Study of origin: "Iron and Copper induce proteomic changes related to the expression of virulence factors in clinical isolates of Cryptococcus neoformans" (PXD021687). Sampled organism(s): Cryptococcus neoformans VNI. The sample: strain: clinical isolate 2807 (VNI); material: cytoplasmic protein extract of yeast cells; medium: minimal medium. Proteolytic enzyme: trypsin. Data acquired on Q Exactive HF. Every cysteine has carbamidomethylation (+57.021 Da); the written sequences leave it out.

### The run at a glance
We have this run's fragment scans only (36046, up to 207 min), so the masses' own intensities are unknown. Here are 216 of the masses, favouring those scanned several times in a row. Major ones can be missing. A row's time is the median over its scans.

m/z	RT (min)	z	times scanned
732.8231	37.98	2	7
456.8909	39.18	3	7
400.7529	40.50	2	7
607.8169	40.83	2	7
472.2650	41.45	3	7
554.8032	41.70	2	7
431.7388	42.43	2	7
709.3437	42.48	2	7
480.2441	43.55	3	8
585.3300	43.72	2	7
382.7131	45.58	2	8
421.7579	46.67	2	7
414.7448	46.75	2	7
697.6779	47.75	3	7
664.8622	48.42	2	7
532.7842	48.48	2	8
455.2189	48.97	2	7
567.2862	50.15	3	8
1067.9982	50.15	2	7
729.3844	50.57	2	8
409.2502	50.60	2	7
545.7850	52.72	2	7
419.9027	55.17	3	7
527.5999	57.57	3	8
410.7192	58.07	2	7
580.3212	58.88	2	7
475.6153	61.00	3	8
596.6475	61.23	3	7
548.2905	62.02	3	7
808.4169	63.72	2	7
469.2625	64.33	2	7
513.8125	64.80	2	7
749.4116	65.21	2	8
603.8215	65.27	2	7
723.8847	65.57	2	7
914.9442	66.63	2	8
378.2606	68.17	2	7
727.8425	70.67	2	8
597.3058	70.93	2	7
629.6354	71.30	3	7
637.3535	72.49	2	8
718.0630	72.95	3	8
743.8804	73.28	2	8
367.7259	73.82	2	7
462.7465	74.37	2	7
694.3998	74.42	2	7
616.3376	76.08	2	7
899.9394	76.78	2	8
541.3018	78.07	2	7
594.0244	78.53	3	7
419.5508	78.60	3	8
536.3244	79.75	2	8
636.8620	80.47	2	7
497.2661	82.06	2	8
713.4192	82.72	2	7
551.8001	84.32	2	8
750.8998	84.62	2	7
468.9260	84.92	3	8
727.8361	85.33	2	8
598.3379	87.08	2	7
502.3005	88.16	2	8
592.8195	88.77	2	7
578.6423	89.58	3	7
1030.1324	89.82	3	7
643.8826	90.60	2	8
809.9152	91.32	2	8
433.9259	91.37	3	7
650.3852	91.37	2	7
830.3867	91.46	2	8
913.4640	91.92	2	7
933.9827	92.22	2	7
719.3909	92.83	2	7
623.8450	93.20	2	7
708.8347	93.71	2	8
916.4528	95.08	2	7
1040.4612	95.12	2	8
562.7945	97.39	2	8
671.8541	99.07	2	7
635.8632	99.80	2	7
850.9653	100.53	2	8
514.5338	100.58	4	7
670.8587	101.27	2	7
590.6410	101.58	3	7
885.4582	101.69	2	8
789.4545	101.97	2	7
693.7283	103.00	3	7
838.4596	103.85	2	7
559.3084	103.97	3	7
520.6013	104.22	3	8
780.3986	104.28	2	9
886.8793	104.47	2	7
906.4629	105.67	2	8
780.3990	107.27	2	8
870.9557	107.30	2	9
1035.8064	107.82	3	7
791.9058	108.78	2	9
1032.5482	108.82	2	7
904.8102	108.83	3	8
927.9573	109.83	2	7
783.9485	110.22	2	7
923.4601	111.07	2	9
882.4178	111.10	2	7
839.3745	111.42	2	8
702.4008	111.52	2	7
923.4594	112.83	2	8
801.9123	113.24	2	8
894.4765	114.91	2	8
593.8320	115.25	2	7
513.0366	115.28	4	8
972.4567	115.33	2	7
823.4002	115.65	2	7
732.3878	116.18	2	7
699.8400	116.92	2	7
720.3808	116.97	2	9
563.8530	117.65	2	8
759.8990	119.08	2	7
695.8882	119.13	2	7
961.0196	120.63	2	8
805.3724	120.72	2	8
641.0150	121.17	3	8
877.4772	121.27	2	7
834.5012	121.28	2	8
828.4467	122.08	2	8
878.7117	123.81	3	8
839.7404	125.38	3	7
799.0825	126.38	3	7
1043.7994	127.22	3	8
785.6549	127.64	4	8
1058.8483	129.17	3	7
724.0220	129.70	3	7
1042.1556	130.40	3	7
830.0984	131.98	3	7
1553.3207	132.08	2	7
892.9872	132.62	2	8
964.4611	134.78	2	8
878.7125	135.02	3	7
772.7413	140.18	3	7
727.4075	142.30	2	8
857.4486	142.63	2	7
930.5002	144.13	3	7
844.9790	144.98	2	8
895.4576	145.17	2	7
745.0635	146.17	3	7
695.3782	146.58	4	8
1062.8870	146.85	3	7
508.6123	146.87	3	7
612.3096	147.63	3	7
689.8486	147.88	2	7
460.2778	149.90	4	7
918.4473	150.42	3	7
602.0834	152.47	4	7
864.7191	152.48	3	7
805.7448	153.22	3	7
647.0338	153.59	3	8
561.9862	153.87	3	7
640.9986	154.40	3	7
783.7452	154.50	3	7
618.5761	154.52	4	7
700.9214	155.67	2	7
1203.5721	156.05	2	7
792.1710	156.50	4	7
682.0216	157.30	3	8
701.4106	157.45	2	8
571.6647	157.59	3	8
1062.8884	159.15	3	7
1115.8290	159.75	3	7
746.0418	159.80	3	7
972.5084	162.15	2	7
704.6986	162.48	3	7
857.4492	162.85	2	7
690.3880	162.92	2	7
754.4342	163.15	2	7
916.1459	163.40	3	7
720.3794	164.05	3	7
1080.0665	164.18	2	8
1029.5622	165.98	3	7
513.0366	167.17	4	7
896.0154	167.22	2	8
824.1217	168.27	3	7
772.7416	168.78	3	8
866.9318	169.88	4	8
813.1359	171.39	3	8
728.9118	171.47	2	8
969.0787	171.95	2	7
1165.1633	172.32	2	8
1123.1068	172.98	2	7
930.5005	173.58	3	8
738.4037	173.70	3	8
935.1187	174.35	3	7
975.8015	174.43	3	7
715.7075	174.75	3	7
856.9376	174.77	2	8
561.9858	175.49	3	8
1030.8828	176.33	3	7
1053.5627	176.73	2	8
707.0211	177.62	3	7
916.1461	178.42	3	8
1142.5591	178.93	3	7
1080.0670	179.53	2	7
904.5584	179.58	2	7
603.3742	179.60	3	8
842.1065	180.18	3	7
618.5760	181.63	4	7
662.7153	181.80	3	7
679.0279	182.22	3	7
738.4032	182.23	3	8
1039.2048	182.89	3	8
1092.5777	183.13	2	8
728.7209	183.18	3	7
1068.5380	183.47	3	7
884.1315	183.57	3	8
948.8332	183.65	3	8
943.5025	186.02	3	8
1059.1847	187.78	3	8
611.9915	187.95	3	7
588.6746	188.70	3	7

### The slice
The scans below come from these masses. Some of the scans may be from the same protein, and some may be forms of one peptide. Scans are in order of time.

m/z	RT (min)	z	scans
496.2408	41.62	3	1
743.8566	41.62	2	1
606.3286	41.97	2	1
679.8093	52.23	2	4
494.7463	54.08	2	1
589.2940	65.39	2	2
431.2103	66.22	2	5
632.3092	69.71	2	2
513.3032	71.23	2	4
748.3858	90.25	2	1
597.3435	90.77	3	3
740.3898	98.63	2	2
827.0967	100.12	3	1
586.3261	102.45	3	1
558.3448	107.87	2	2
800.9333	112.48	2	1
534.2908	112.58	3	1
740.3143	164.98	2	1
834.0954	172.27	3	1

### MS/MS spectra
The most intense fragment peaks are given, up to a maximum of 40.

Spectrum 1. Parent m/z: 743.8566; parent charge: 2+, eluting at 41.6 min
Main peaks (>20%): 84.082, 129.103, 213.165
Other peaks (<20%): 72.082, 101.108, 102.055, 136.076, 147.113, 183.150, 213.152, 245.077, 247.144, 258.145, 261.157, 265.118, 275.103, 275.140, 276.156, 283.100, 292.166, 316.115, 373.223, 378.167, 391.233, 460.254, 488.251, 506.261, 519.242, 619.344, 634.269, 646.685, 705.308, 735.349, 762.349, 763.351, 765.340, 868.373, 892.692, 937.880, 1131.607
Likeliest peptide: KYVDIYADNEEK (confidence 0.99)
Peaks accounted for: y1-H2O at 129.103, K-NH3 immonium at 84.082, b2 at 292.166, y2 at 276.156, y1 at 147.113, b4 at 506.261, b3 at 391.233, b5 at 619.344, y4 at 519.242, a1 at 101.108, E immonium at 102.055, y2-H2O at 258.145, Y immonium at 136.076, y6 at 705.308, y7 at 868.373, y5 at 634.269, b3-H2O at 373.223, b2-NH3 at 275.140, V immonium at 72.082, internal YVD at 378.167, parent-NH3^2 at 735.349, b4-H2O at 488.251

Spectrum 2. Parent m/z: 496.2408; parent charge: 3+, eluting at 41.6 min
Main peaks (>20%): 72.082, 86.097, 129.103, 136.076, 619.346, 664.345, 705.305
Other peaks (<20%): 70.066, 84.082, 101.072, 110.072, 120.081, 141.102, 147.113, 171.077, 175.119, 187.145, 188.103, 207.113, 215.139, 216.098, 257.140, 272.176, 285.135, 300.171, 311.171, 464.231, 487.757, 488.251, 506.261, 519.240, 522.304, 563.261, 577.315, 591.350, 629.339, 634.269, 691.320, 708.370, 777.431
Same neutral mass as scan 1, at another charge and at about the same time. The peaks in common include scan 1's b4, b5, y1, y4, y5 and y6.
Likeliest peptide: KYVDIYADNEEK (confidence 0.99)
Peaks accounted for: Y immonium at 136.076, L/I immonium at 86.097, y1-H2O at 129.103, V immonium at 72.082, b5 at 619.346, y6 at 705.305, K-NH3 immonium at 84.082, b4 at 506.261, y5 at 634.269, y4 at 519.240, y1 at 147.113, b4-H2O at 488.251, a5 at 591.350

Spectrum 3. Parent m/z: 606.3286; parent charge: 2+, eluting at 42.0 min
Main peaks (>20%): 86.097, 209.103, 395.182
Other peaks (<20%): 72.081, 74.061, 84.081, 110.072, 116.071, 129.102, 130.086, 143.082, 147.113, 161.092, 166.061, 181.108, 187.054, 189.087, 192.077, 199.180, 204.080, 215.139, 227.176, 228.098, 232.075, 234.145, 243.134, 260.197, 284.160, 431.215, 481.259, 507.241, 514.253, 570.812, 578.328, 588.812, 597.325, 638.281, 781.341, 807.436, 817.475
Likeliest peptide: AHWTSQQILK (confidence 0.99)
Peaks accounted for: b2 at 209.103, L/I immonium at 86.097, b3 at 395.182, y1 at 147.113, internal TS at 189.087, a2 at 181.108, y2 at 260.197, y1-H2O at 129.102, internal TS-CO at 161.092, internal IL-CO at 199.180, y9^2 at 570.812, y7 at 817.475, H immonium at 110.072, y1-NH3 at 130.086, parent-H2O^2 at 597.325, T immonium at 74.061, internal IL at 227.176, K-NH3 immonium at 84.081

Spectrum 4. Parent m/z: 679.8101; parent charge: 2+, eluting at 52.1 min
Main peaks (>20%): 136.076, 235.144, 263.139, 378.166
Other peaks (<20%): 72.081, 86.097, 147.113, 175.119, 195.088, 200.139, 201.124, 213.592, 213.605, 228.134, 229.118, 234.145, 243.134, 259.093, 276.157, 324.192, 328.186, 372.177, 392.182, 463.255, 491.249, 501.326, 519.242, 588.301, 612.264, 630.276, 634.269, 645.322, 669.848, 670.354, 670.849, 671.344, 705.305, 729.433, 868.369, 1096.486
Relative to scan 1, the neutral mass is about 128.09 Da lighter. Shared peaks include scan 1's y1, y2, y4, y5, y6 and y7. Moved by the same mass: scan 1's b3 to 263.139 (b2 here), b4 to 378.166 (b3 here), b5 to 491.249 (b4 here).
Likeliest peptide: YVDIYADNEEK (confidence 0.99)
Peaks accounted for: a2 at 235.144, Y immonium at 136.076, b3 at 378.166, b2 at 263.139, a4 at 463.255, y6 at 705.305, y7 at 868.369, L/I immonium at 86.097, b4 at 491.249, internal DI-CO at 201.124, V immonium at 72.081, y5 at 634.269, y4 at 519.242, y1 at 147.113, internal DIY at 392.182, internal VDI at 328.186, internal DI at 229.118, y2 at 276.157, y9 at 1096.486, internal EE at 259.093

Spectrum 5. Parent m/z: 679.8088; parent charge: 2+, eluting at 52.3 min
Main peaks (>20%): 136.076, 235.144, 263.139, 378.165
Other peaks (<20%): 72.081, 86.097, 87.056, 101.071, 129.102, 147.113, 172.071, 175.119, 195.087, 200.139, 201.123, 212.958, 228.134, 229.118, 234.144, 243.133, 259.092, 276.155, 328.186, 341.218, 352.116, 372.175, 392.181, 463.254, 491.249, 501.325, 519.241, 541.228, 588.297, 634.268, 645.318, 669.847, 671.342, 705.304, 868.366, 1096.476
Same precursor as scan 4 and at about the same time. Recurring here: that scan's b4, y1, y2, y4, y5, y6, y7 and y9.
Likeliest peptide: YVDIYADNEEK (confidence 0.99)
Peaks accounted for: a2 at 235.144, b3 at 378.165, Y immonium at 136.076, b2 at 263.139, a4 at 463.254, L/I immonium at 86.097, y6 at 705.304, V immonium at 72.081, internal DI-CO at 201.123, y7 at 868.366, b4 at 491.249, y1 at 147.113, y4 at 519.241, y5 at 634.268, internal DIY at 392.181, internal DI at 229.118, y1-H2O at 129.102, internal VDI at 328.186, N immonium at 87.056, internal EE at 259.092, y2 at 276.155, y9 at 1096.476

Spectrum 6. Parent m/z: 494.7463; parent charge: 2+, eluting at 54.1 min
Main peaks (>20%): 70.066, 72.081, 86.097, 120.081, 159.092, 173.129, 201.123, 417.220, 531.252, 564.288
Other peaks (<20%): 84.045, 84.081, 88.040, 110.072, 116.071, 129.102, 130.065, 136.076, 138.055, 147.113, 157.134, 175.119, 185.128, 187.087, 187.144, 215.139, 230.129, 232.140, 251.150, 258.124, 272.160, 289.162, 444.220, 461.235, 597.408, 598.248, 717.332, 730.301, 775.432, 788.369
Likeliest peptide: SIAWSPDGR (confidence 0.99)
Peaks accounted for: a2 at 173.129, W immonium at 159.092, L/I immonium at 86.097, b2 at 201.123, y5 at 531.252, P immonium at 70.066, y7 at 788.369, y4 at 444.220, b3 at 272.160, y6 at 717.332, y2 at 232.140, internal AW at 258.124, y1 at 175.119, internal AW-CO at 230.129, D immonium at 88.040, internal IA-CO at 157.134, internal IA at 185.128

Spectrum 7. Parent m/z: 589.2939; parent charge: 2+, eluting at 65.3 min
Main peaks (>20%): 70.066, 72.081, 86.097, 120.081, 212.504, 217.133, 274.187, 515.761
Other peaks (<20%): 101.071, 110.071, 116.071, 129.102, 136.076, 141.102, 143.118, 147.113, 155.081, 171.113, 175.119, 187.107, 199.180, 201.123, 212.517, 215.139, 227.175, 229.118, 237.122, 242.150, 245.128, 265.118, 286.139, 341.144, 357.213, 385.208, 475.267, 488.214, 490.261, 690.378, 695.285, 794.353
Likeliest peptide: FPGGESLTDVR (confidence 0.99)
Peaks accounted for: y2 at 274.187, L/I immonium at 86.097, y10^2 at 515.761, P immonium at 70.066, V immonium at 72.081, F immonium at 120.081, a2 at 217.133, b2 at 245.128, y1 at 175.119, internal SL at 201.123, y6 at 690.378, internal PGGE at 341.144, y4 at 490.261, internal LT at 215.139, b5 at 488.214, internal PG at 155.081

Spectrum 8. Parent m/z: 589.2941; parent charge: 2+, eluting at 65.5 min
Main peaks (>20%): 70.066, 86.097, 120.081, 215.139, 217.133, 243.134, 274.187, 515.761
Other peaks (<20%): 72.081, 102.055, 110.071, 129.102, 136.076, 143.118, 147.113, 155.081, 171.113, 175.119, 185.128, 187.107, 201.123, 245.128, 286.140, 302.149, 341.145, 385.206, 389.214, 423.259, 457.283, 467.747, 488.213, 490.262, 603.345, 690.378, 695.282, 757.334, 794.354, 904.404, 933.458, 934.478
Same precursor as scan 7 and at about the same time. The peaks in common include scan 7's b2, b5, y1, y2, y4, y6 and y10^2.
Likeliest peptide: FPGGESLTDVR (confidence 0.99)
Peaks accounted for: y2 at 274.187, L/I immonium at 86.097, P immonium at 70.066, y10^2 at 515.761, internal LT at 215.139, a2 at 217.133, F immonium at 120.081, b2 at 245.128, V immonium at 72.081, y1 at 175.119, internal PGGE at 341.145, y6 at 690.378, internal PG at 155.081, y4 at 490.262, b5 at 488.213, E immonium at 102.055, internal SL at 201.123, b9 at 904.404, b3 at 302.149, y5 at 603.345, y9 at 933.458, y3 at 389.214

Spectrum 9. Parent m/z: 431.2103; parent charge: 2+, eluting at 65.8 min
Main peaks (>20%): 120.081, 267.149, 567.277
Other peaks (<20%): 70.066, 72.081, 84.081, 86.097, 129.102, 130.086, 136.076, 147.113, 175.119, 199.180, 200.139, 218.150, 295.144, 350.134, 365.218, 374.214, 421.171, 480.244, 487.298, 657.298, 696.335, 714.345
Likeliest peptide: FFSDFAK (confidence 0.99)
Peaks accounted for: F immonium at 120.081, a2 at 267.149, y5 at 567.277, y6 at 714.345, y3 at 365.218, y1 at 147.113, y2 at 218.150, y1-H2O at 129.102, internal FSD at 350.134, b2 at 295.144, K-NH3 immonium at 84.081, internal SDFA at 421.171, y1-NH3 at 130.086, y4 at 480.244, y6-H2O at 696.335, y2-H2O at 200.139

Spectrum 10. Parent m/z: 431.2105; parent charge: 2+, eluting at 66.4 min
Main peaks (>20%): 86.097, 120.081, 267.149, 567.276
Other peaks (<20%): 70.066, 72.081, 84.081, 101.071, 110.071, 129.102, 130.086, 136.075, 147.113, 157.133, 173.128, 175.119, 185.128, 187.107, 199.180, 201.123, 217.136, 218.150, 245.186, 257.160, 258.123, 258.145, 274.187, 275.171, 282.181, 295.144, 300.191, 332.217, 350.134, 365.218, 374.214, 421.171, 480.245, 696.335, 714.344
Same precursor as scan 9. Recurring here: that scan's b2, y1, y2, y3, y4, y5 and y6.
Likeliest peptide: FFSDFAK (confidence 0.99)
Peaks accounted for: F immonium at 120.081, a2 at 267.149, y5 at 567.276, y6 at 714.344, y1-H2O at 129.102, y3 at 365.218, y1 at 147.113, y2 at 218.150, internal FSD at 350.134, b2 at 295.144, y2-NH3 at 201.123, K-NH3 immonium at 84.081, internal SDFA at 421.171, y1-NH3 at 130.086, y4 at 480.245, y6-H2O at 696.335

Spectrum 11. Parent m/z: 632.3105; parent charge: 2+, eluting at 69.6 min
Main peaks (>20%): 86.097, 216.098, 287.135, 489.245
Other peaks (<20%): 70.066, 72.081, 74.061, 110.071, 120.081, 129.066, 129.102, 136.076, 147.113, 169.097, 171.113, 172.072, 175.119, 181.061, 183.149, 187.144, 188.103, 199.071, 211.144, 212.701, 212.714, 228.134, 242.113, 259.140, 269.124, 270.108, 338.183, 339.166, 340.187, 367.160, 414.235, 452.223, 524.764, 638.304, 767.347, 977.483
Likeliest peptide: TNAPLEWNYR (confidence 0.99)
Peaks accounted for: b2 at 216.098, b3 at 287.135, y7^2 at 489.245, L/I immonium at 86.097, a1 at 74.061, P immonium at 70.066, y4 at 638.304, y8^2 at 524.764, y5 at 767.347, internal PL at 211.144, y1 at 175.119, internal PL-CO at 183.149, y7 at 977.483, y3 at 452.223, Y immonium at 136.076, b2-NH3 at 199.071, b3-H2O at 269.124, b3-NH3 at 270.108, internal PLE at 340.187, b4-NH3 at 367.160, internal AP at 169.097, a2 at 188.103, y2 at 338.183, a3 at 259.140

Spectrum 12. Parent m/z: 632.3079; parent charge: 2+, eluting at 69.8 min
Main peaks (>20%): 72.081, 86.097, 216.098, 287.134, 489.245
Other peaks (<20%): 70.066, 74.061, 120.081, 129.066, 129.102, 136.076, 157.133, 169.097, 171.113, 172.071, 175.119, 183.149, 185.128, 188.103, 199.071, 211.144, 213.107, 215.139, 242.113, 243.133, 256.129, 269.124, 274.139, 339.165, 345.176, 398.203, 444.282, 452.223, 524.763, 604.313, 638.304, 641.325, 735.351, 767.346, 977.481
Same precursor as scan 11 and at about the same time. Recurring here: scan 11's b3, y1, y3, y4, y5, y7, y7^2 and y8^2.
Likeliest peptide: TNAPLEWNYR (confidence 0.99)
Peaks accounted for: b2 at 216.098, b3 at 287.134, y7^2 at 489.245, L/I immonium at 86.097, P immonium at 70.066, a1 at 74.061, y4 at 638.304, y8^2 at 524.763, internal LE at 243.133, internal PL-CO at 183.149, y5 at 767.346, internal PL at 211.144, y3 at 452.223, internal LE-CO at 215.139, y1 at 175.119, y7 at 977.481, b2-NH3 at 199.071, Y immonium at 136.076, a2 at 188.103, internal AP at 169.097, b3-H2O at 269.124

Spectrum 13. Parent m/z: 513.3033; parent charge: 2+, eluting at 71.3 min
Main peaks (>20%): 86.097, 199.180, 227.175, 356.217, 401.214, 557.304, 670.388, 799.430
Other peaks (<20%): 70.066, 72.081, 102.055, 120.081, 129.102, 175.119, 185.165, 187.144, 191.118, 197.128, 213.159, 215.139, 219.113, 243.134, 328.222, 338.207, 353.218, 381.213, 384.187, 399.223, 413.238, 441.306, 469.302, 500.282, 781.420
Likeliest peptide: LIELGVPER (confidence 0.99)
Peaks accounted for: a2 at 199.180, L/I immonium at 86.097, b2 at 227.175, y5 at 557.304, y3 at 401.214, y7 at 799.430, b3 at 356.217, y6 at 670.388, internal IE at 243.134, V immonium at 72.081, y4 at 500.282, y1 at 175.119, internal IE-CO at 215.139, y3-NH3 at 384.187, b4 at 469.302, internal IELG at 413.238, E immonium at 102.055, a4 at 441.306, P immonium at 70.066, internal ELGV at 399.223, internal VP at 197.128, a3 at 328.222, b3-H2O at 338.207, y7-H2O at 781.420

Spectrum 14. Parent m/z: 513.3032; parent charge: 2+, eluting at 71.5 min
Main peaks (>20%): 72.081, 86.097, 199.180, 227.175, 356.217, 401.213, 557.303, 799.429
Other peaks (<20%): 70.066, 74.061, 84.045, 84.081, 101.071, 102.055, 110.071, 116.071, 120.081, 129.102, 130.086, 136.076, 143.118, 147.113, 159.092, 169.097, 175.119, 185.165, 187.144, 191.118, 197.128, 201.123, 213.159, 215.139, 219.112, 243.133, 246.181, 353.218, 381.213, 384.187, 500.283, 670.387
The same precursor as scan 13 and at about the same time. The peaks in common include that scan's b2, b3, y1, y3, y4, y5, y6 and y7.
Likeliest peptide: LIELGVPER (confidence 0.99)
Peaks accounted for: L/I immonium at 86.097, a2 at 199.180, b2 at 227.175, y5 at 557.303, y3 at 401.213, b3 at 356.217, y7 at 799.429, V immonium at 72.081, y6 at 670.387, P immonium at 70.066, internal IE at 243.133, y1 at 175.119, internal IE-CO at 215.139, y4 at 500.283, E immonium at 102.055, E-H2O immonium at 84.045, y3-NH3 at 384.187, internal VP at 197.128

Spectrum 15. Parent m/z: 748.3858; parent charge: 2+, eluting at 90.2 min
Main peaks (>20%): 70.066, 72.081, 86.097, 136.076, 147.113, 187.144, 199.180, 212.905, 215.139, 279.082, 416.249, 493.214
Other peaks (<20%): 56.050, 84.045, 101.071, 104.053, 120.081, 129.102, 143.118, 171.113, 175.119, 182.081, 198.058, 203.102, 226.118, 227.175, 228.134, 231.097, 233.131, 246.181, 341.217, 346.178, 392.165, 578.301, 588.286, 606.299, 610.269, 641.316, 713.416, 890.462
Likeliest peptide: TLMM[Oxidation]LPTDM[Oxidation]ALVK (confidence 0.98)
Peaks accounted for: L/I immonium at 86.097, b2 at 215.139, V immonium at 72.081, b4 at 493.214, a2 at 187.144, internal MM[Oxidation] at 279.082, y1 at 147.113, P immonium at 70.066, y8 at 890.462, b5 at 606.299, internal LMM[Oxidation] at 392.165, y1-H2O at 129.102, b3 at 346.178, a5 at 578.301, b5-H2O at 588.286, y11^2 at 641.316, M immonium at 104.053, y2 at 246.181

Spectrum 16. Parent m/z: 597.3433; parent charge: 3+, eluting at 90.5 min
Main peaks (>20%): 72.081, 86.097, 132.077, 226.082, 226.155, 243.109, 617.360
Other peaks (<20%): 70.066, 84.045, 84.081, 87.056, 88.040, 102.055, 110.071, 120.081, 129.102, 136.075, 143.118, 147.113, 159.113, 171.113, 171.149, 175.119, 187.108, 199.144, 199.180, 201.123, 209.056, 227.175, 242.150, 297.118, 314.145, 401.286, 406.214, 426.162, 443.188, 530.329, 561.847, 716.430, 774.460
Likeliest peptide: NQAEPKPPLVVSELLR (confidence 0.99)
Peaks accounted for: V immonium at 72.081, L/I immonium at 86.097, b2 at 243.109, internal PK at 226.155, y5 at 617.360, b2-NH3 at 226.082, P immonium at 70.066, y6 at 716.430, a1 at 87.056, y10^2 at 561.847, internal LL-CO at 199.180, internal VS-CO at 159.113, b3 at 314.145, b4 at 443.188, internal VS at 187.108, y1 at 175.119, E immonium at 102.055, y4 at 530.329, internal LL at 227.175, y3 at 401.286, y14^2 at 774.460, E-H2O immonium at 84.045, internal VV-CO at 171.149, K-NH3 immonium at 84.081, internal VV at 199.144, b3-NH3 at 297.118, b4-NH3 at 426.162

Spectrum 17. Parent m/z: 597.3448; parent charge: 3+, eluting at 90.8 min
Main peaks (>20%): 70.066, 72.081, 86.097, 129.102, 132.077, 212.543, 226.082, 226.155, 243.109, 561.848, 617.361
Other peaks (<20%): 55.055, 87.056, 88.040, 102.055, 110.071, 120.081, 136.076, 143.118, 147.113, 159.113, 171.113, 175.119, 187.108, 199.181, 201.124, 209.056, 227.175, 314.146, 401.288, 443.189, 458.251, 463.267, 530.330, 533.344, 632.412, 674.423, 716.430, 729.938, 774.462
Same precursor as scan 16 and at about the same time. The peaks in common include that scan's b4, y1, y3, y4, y5, y6, y10^2 and y14^2.
Likeliest peptide: NQAEPKPPLVVSELLR (confidence 0.99)
Peaks accounted for: V immonium at 72.081, b2 at 243.109, L/I immonium at 86.097, internal PK at 226.155, y5 at 617.361, b2-NH3 at 226.082, P immonium at 70.066, y10^2 at 561.848, y6 at 716.430, b3 at 314.146, a1 at 87.056, y4 at 530.330, internal LL-CO at 199.181, y1 at 175.119, y14^2 at 774.462, b4 at 443.189, y3 at 401.288, internal VS at 187.108, y12^2 at 674.423, internal VS-CO at 159.113, y13-H2O^2 at 729.938, internal LL at 227.175, E immonium at 102.055, internal PKPPLV at 632.412, internal PKPPL at 533.344

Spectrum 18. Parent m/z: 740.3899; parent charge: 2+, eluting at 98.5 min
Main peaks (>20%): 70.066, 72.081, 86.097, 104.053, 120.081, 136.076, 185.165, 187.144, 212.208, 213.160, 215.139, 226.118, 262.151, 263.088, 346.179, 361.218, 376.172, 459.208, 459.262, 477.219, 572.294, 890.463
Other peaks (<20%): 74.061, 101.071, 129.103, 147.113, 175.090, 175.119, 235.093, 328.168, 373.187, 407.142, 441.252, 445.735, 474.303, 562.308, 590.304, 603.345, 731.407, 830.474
Against scan 15, this peptide measures about 15.99 Da lighter. Recurring here: that scan's b2, b3, y1 and y8. Shifted by that mass: that scan's b4 to 477.219, b5 to 590.304.
Likeliest peptide: TLMMLPTDM[Oxidation]ALVK (confidence 0.90)
Peaks accounted for: b2 at 215.139, L/I immonium at 86.097, b3 at 346.179, P immonium at 70.066, V immonium at 72.081, a2 at 187.144, internal LV-CO at 185.165, b4 at 477.219, y8 at 890.463, internal MM at 263.088, M immonium at 104.053, b4-H2O at 459.208, b5-H2O at 572.294, internal LMM at 376.172, internal LV at 213.160, y1 at 147.113, y1-H2O at 129.103, b5 at 590.304, a5 at 562.308, y8^2 at 445.735, b3-H2O at 328.168, a1 at 74.061, internal MM-CO at 235.093

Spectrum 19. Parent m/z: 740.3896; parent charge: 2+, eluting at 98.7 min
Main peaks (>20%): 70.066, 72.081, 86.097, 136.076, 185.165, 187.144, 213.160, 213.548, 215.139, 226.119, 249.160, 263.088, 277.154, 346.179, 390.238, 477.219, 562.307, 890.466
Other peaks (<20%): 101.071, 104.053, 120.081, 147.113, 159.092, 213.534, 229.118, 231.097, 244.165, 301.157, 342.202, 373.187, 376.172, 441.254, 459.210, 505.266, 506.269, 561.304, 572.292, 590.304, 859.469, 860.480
Same precursor as scan 18 and at about the same time. Recurring here: that scan's b2, b3, b4, b5, y1 and y8.
Likeliest peptide: TLMMLPTDM[Oxidation]ALVK (confidence 0.90)
Peaks accounted for: L/I immonium at 86.097, b3 at 346.179, b2 at 215.139, internal LV-CO at 185.165, V immonium at 72.081, P immonium at 70.066, a2 at 187.144, internal LV at 213.160, b4 at 477.219, y8 at 890.466, a5 at 562.307, internal MM at 263.088, internal LMM at 376.172, b5 at 590.304, M immonium at 104.053, b5-H2O at 572.292, y1 at 147.113, b4-H2O at 459.210

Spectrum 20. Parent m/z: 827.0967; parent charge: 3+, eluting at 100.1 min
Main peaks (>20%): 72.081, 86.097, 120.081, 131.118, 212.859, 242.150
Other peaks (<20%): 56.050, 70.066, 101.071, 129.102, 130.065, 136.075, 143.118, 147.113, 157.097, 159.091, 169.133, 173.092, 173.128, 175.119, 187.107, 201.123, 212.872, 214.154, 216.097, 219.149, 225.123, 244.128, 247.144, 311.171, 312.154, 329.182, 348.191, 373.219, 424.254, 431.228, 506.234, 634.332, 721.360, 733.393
Likeliest peptide: LQSLGSLPAHAEPAWTVSFNPTR (confidence 0.90)
Peaks accounted for: L/I immonium at 86.097, b2 at 242.150, F immonium at 120.081, V immonium at 72.081, b2-NH3 at 225.123, b3 at 329.182, P immonium at 70.066, b3-H2O at 311.171, y6 at 721.360, W immonium at 159.091, y1 at 175.119, y3 at 373.219, Q immonium at 101.071, b4-H2O at 424.254, b3-NH3 at 312.154, internal SL at 201.123, a2 at 214.154, y5 at 634.332, internal PAHAE at 506.234, internal SL-CO at 173.128, internal VS at 187.107, internal QS at 216.097

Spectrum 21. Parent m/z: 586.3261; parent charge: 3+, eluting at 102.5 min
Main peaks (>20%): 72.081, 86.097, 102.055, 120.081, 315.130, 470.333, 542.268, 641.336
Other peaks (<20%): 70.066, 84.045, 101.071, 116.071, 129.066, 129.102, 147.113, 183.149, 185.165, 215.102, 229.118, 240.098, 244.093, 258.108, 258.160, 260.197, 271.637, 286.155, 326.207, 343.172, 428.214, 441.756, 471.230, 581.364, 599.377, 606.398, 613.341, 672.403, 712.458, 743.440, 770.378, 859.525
Likeliest peptide: RADQAVEQFIEPILK (confidence 0.99)
Peaks accounted for: V immonium at 72.081, L/I immonium at 86.097, F immonium at 120.081, b5 at 542.268, b6 at 641.336, y4 at 470.333, E immonium at 102.055, internal ADQ at 315.130, P immonium at 70.066, y1 at 147.113, y6 at 712.458, E-H2O immonium at 84.045, Q immonium at 101.071, internal EQ-H2O at 240.098, y5 at 599.377, internal DQ at 244.093, y1-H2O at 129.102, b4 at 471.230, internal EQ at 258.108, b7 at 770.378, y2 at 260.197, internal QAVE at 428.214, y5-H2O at 581.364, internal VE at 229.118, a6 at 613.341, b3 at 343.172, y7 at 859.525, b5^2 at 271.637

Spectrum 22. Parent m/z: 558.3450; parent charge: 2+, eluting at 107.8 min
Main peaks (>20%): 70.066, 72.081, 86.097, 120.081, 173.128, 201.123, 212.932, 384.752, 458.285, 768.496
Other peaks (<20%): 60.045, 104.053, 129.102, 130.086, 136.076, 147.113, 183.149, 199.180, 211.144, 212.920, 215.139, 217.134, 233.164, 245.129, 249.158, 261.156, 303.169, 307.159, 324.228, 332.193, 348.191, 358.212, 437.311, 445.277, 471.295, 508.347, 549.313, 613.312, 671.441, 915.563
Likeliest peptide: SIFPLLIANK (confidence 0.99)
Peaks accounted for: a2 at 173.128, L/I immonium at 86.097, b2 at 201.123, F immonium at 120.081, y7 at 768.496, y8^2 at 458.285, y7^2 at 384.752, P immonium at 70.066, b3 at 348.191, y4 at 445.277, y1-H2O at 129.102, y3 at 332.193, y1 at 147.113, y6 at 671.441, internal PL at 211.144, internal PLL at 324.228, internal FP at 245.129, internal PL-CO at 183.149, y2 at 261.156, y8 at 915.563, internal FP-CO at 217.134, a1 at 60.045, internal IFPL at 471.295, internal PLLIA at 508.347, internal PLLI at 437.311, internal IFP at 358.212, y1-NH3 at 130.086

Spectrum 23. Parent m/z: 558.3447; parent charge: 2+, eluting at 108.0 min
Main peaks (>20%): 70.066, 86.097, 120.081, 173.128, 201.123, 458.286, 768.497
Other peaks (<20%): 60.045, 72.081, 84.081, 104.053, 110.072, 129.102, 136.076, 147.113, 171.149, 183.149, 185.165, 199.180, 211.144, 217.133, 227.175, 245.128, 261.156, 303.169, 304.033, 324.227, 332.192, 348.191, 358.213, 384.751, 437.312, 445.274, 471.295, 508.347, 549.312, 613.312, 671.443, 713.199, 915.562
The same precursor as scan 22 and at about the same time. The peaks in common include that scan's y2, y3, y4, y6, y7, y7^2, y8 and y8^2.
Likeliest peptide: SIFPLLIANK (confidence 0.99)
Peaks accounted for: a2 at 173.128, b2 at 201.123, L/I immonium at 86.097, F immonium at 120.081, y7 at 768.497, P immonium at 70.066, y8^2 at 458.286, y7^2 at 384.751, y3 at 332.192, y1-H2O at 129.102, y4 at 445.274, b3 at 348.191, y6 at 671.443, internal PL at 211.144, internal PLL at 324.227, y8 at 915.562, internal PL-CO at 183.149, y1 at 147.113, internal FP-CO at 217.133, y2 at 261.156, internal FP at 245.128, internal LL-CO at 199.180, internal PLLI at 437.312, internal IFP at 358.213, internal LL at 227.175, internal PLLIA at 508.347, internal IFPL at 471.295, a1 at 60.045, K-NH3 immonium at 84.081

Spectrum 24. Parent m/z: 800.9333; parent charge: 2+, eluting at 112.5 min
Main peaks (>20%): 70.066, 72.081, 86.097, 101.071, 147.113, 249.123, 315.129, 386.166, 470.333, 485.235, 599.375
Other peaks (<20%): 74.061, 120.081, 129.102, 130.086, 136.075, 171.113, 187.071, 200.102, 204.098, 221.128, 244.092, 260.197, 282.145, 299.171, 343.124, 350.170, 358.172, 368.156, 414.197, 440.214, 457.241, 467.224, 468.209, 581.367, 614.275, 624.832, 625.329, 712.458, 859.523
Against scan 21, the neutral mass is about 156.10 Da lighter. The peaks in common include that scan's y1, y2, y4, y5, y6 and y7. Moved by the same mass: that scan's b3 to 187.071 (b2 here), b4 to 315.129 (b3 here), b5 to 386.166 (b4 here), b6 to 485.235 (b5 here), b7 to 614.275 (b6 here).
Likeliest peptide: ADQAVEQFIEPILK (confidence 0.99)
Peaks accounted for: b4 at 386.166, y4 at 470.333, L/I immonium at 86.097, b3 at 315.129, Q immonium at 101.071, b5 at 485.235, y1 at 147.113, y5 at 599.375, P immonium at 70.066, V immonium at 72.081, y2 at 260.197, a5 at 457.241, F immonium at 120.081, b2 at 187.071, y6 at 712.458, internal QA at 200.102, b4-H2O at 368.156, b6 at 614.275, internal AV at 171.113, internal QAV at 299.171, a4 at 358.172, internal DQ at 244.092, internal DQAV at 414.197, b5-NH3 at 468.209, y1-NH3 at 130.086, y7 at 859.523, y1-H2O at 129.102, b5-H2O at 467.224, y5-H2O at 581.367

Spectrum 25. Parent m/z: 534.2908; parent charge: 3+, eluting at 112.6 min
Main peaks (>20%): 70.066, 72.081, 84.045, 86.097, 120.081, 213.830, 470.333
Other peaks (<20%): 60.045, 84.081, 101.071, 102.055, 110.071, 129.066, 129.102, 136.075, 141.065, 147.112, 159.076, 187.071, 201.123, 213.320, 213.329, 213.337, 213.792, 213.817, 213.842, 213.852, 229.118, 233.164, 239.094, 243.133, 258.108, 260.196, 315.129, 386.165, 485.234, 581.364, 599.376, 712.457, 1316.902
Same neutral mass as scan 24, at another charge and at about the same time. Recurring here: that scan's b3, b4, b5, y1, y2, y4, y5 and y6.
Likeliest peptide: ADQAVEQFIEPILK (confidence 0.99)
Peaks accounted for: L/I immonium at 86.097, F immonium at 120.081, V immonium at 72.081, E-H2O immonium at 84.045, y4 at 470.333, P immonium at 70.066, Q immonium at 101.071, b4 at 386.165, y5 at 599.376, E immonium at 102.055, y6 at 712.457, y1 at 147.112, b5 at 485.234, b3 at 315.129, y1-H2O at 129.102, b2 at 187.071, y5-H2O at 581.364, y2 at 260.196, internal IE at 243.133, a2 at 159.076, K-NH3 immonium at 84.081, internal VE at 229.118, internal EQ at 258.108, internal VE-CO at 201.123

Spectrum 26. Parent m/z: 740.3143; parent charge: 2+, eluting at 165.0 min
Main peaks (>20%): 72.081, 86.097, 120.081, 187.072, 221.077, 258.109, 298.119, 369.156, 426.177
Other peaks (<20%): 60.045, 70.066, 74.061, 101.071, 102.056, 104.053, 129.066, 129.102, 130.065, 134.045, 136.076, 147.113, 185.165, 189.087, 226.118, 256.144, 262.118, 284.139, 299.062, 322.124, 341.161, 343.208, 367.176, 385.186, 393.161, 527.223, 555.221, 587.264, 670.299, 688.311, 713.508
Likeliest peptide: QWAGEPWTMATSD (confidence 0.90)
Peaks accounted for: y2 at 221.077, internal AGE at 258.109, b3-NH3 at 369.156, b4-NH3 at 426.177, b2-NH3 at 298.119, y3 at 322.124, b5-NH3 at 555.221, P immonium at 70.066, internal PWT at 385.186, E immonium at 102.056, internal PWTMA at 587.264, y1 at 134.045, internal PWT-H2O at 367.176, T immonium at 74.061, S immonium at 60.045, internal PWTMAT at 688.311, a1 at 101.071, y4 at 393.161, M immonium at 104.053

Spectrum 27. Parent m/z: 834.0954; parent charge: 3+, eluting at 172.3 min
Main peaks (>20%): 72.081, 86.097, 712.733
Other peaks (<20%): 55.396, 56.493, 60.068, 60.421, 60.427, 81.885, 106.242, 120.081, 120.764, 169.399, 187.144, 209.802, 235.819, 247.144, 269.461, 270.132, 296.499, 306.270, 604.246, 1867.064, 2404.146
Likeliest peptide: unidentified

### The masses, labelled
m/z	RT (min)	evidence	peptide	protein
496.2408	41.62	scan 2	KYVDIYADNEEK	CCP1
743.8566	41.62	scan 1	KYVDIYADNEEK	CCP1
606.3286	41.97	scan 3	AHWTSQQILK	Phosphoglycerate mutase (J9VHZ8)
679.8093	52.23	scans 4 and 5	YVDIYADNEEK	CCP1
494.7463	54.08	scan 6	SIAWSPDGR	CIA1
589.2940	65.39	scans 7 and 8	FPGGESLTDVR	Phosphoglycerate mutase (J9VHZ8)
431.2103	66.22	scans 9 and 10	FFSDFAK	CCP1
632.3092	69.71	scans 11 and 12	TNAPLEWNYR	Phosphoglycerate mutase (J9VHZ8)
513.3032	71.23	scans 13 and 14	LIELGVPER	CCP1
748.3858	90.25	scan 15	TLMM[Oxidation]LPTDM[Oxidation]ALVK	CCP1
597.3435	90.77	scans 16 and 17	NQAEPKPPLVVSELLR	Phosphoglycerate mutase (J9VHZ8)
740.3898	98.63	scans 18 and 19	TLMMLPTDM[Oxidation]ALVK	CCP1
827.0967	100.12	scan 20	LQSLGSLPAHAEPAWTVSFNPTR	CIA1
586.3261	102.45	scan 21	RADQAVEQFIEPILK	Phosphoglycerate mutase (J9VHZ8)
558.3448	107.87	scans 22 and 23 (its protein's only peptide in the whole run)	SIFPLLIANK	NAD(P)-binding domain-containing protein (J9VIX8) (rests on one peptide)
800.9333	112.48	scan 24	ADQAVEQFIEPILK	Phosphoglycerate mutase (J9VHZ8)
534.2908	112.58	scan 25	ADQAVEQFIEPILK	Phosphoglycerate mutase (J9VHZ8)
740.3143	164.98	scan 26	QWAGEPWTMATSD	CCP1
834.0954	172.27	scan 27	unknown	-

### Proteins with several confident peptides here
- Scans 1, 2, 4, 5, 9, 10, 13, 14, 15, 18, 19 and 26: 6 peptides of Cytochrome c peroxidase, mitochondrial (CCP1, Q6URB0). These scans cover residues 315-327, 333-351 and 356-377 of its 377 residues.
- Scans 3, 7, 8, 11, 12, 16, 17, 21, 24 and 25: 6 peptides of Phosphoglycerate mutase (CNAG_07547, J9VHZ8). These scans cover residues 77-102, 130-140, 142-156 and 190-199 of its 300 residues.
- Scans 6 and 20: 2 peptides of Probable cytosolic iron-sulfur protein assembly protein 1 (CIA1, J9VZX3). These scans cover residues 4-26 and 78-86 of its 440 residues.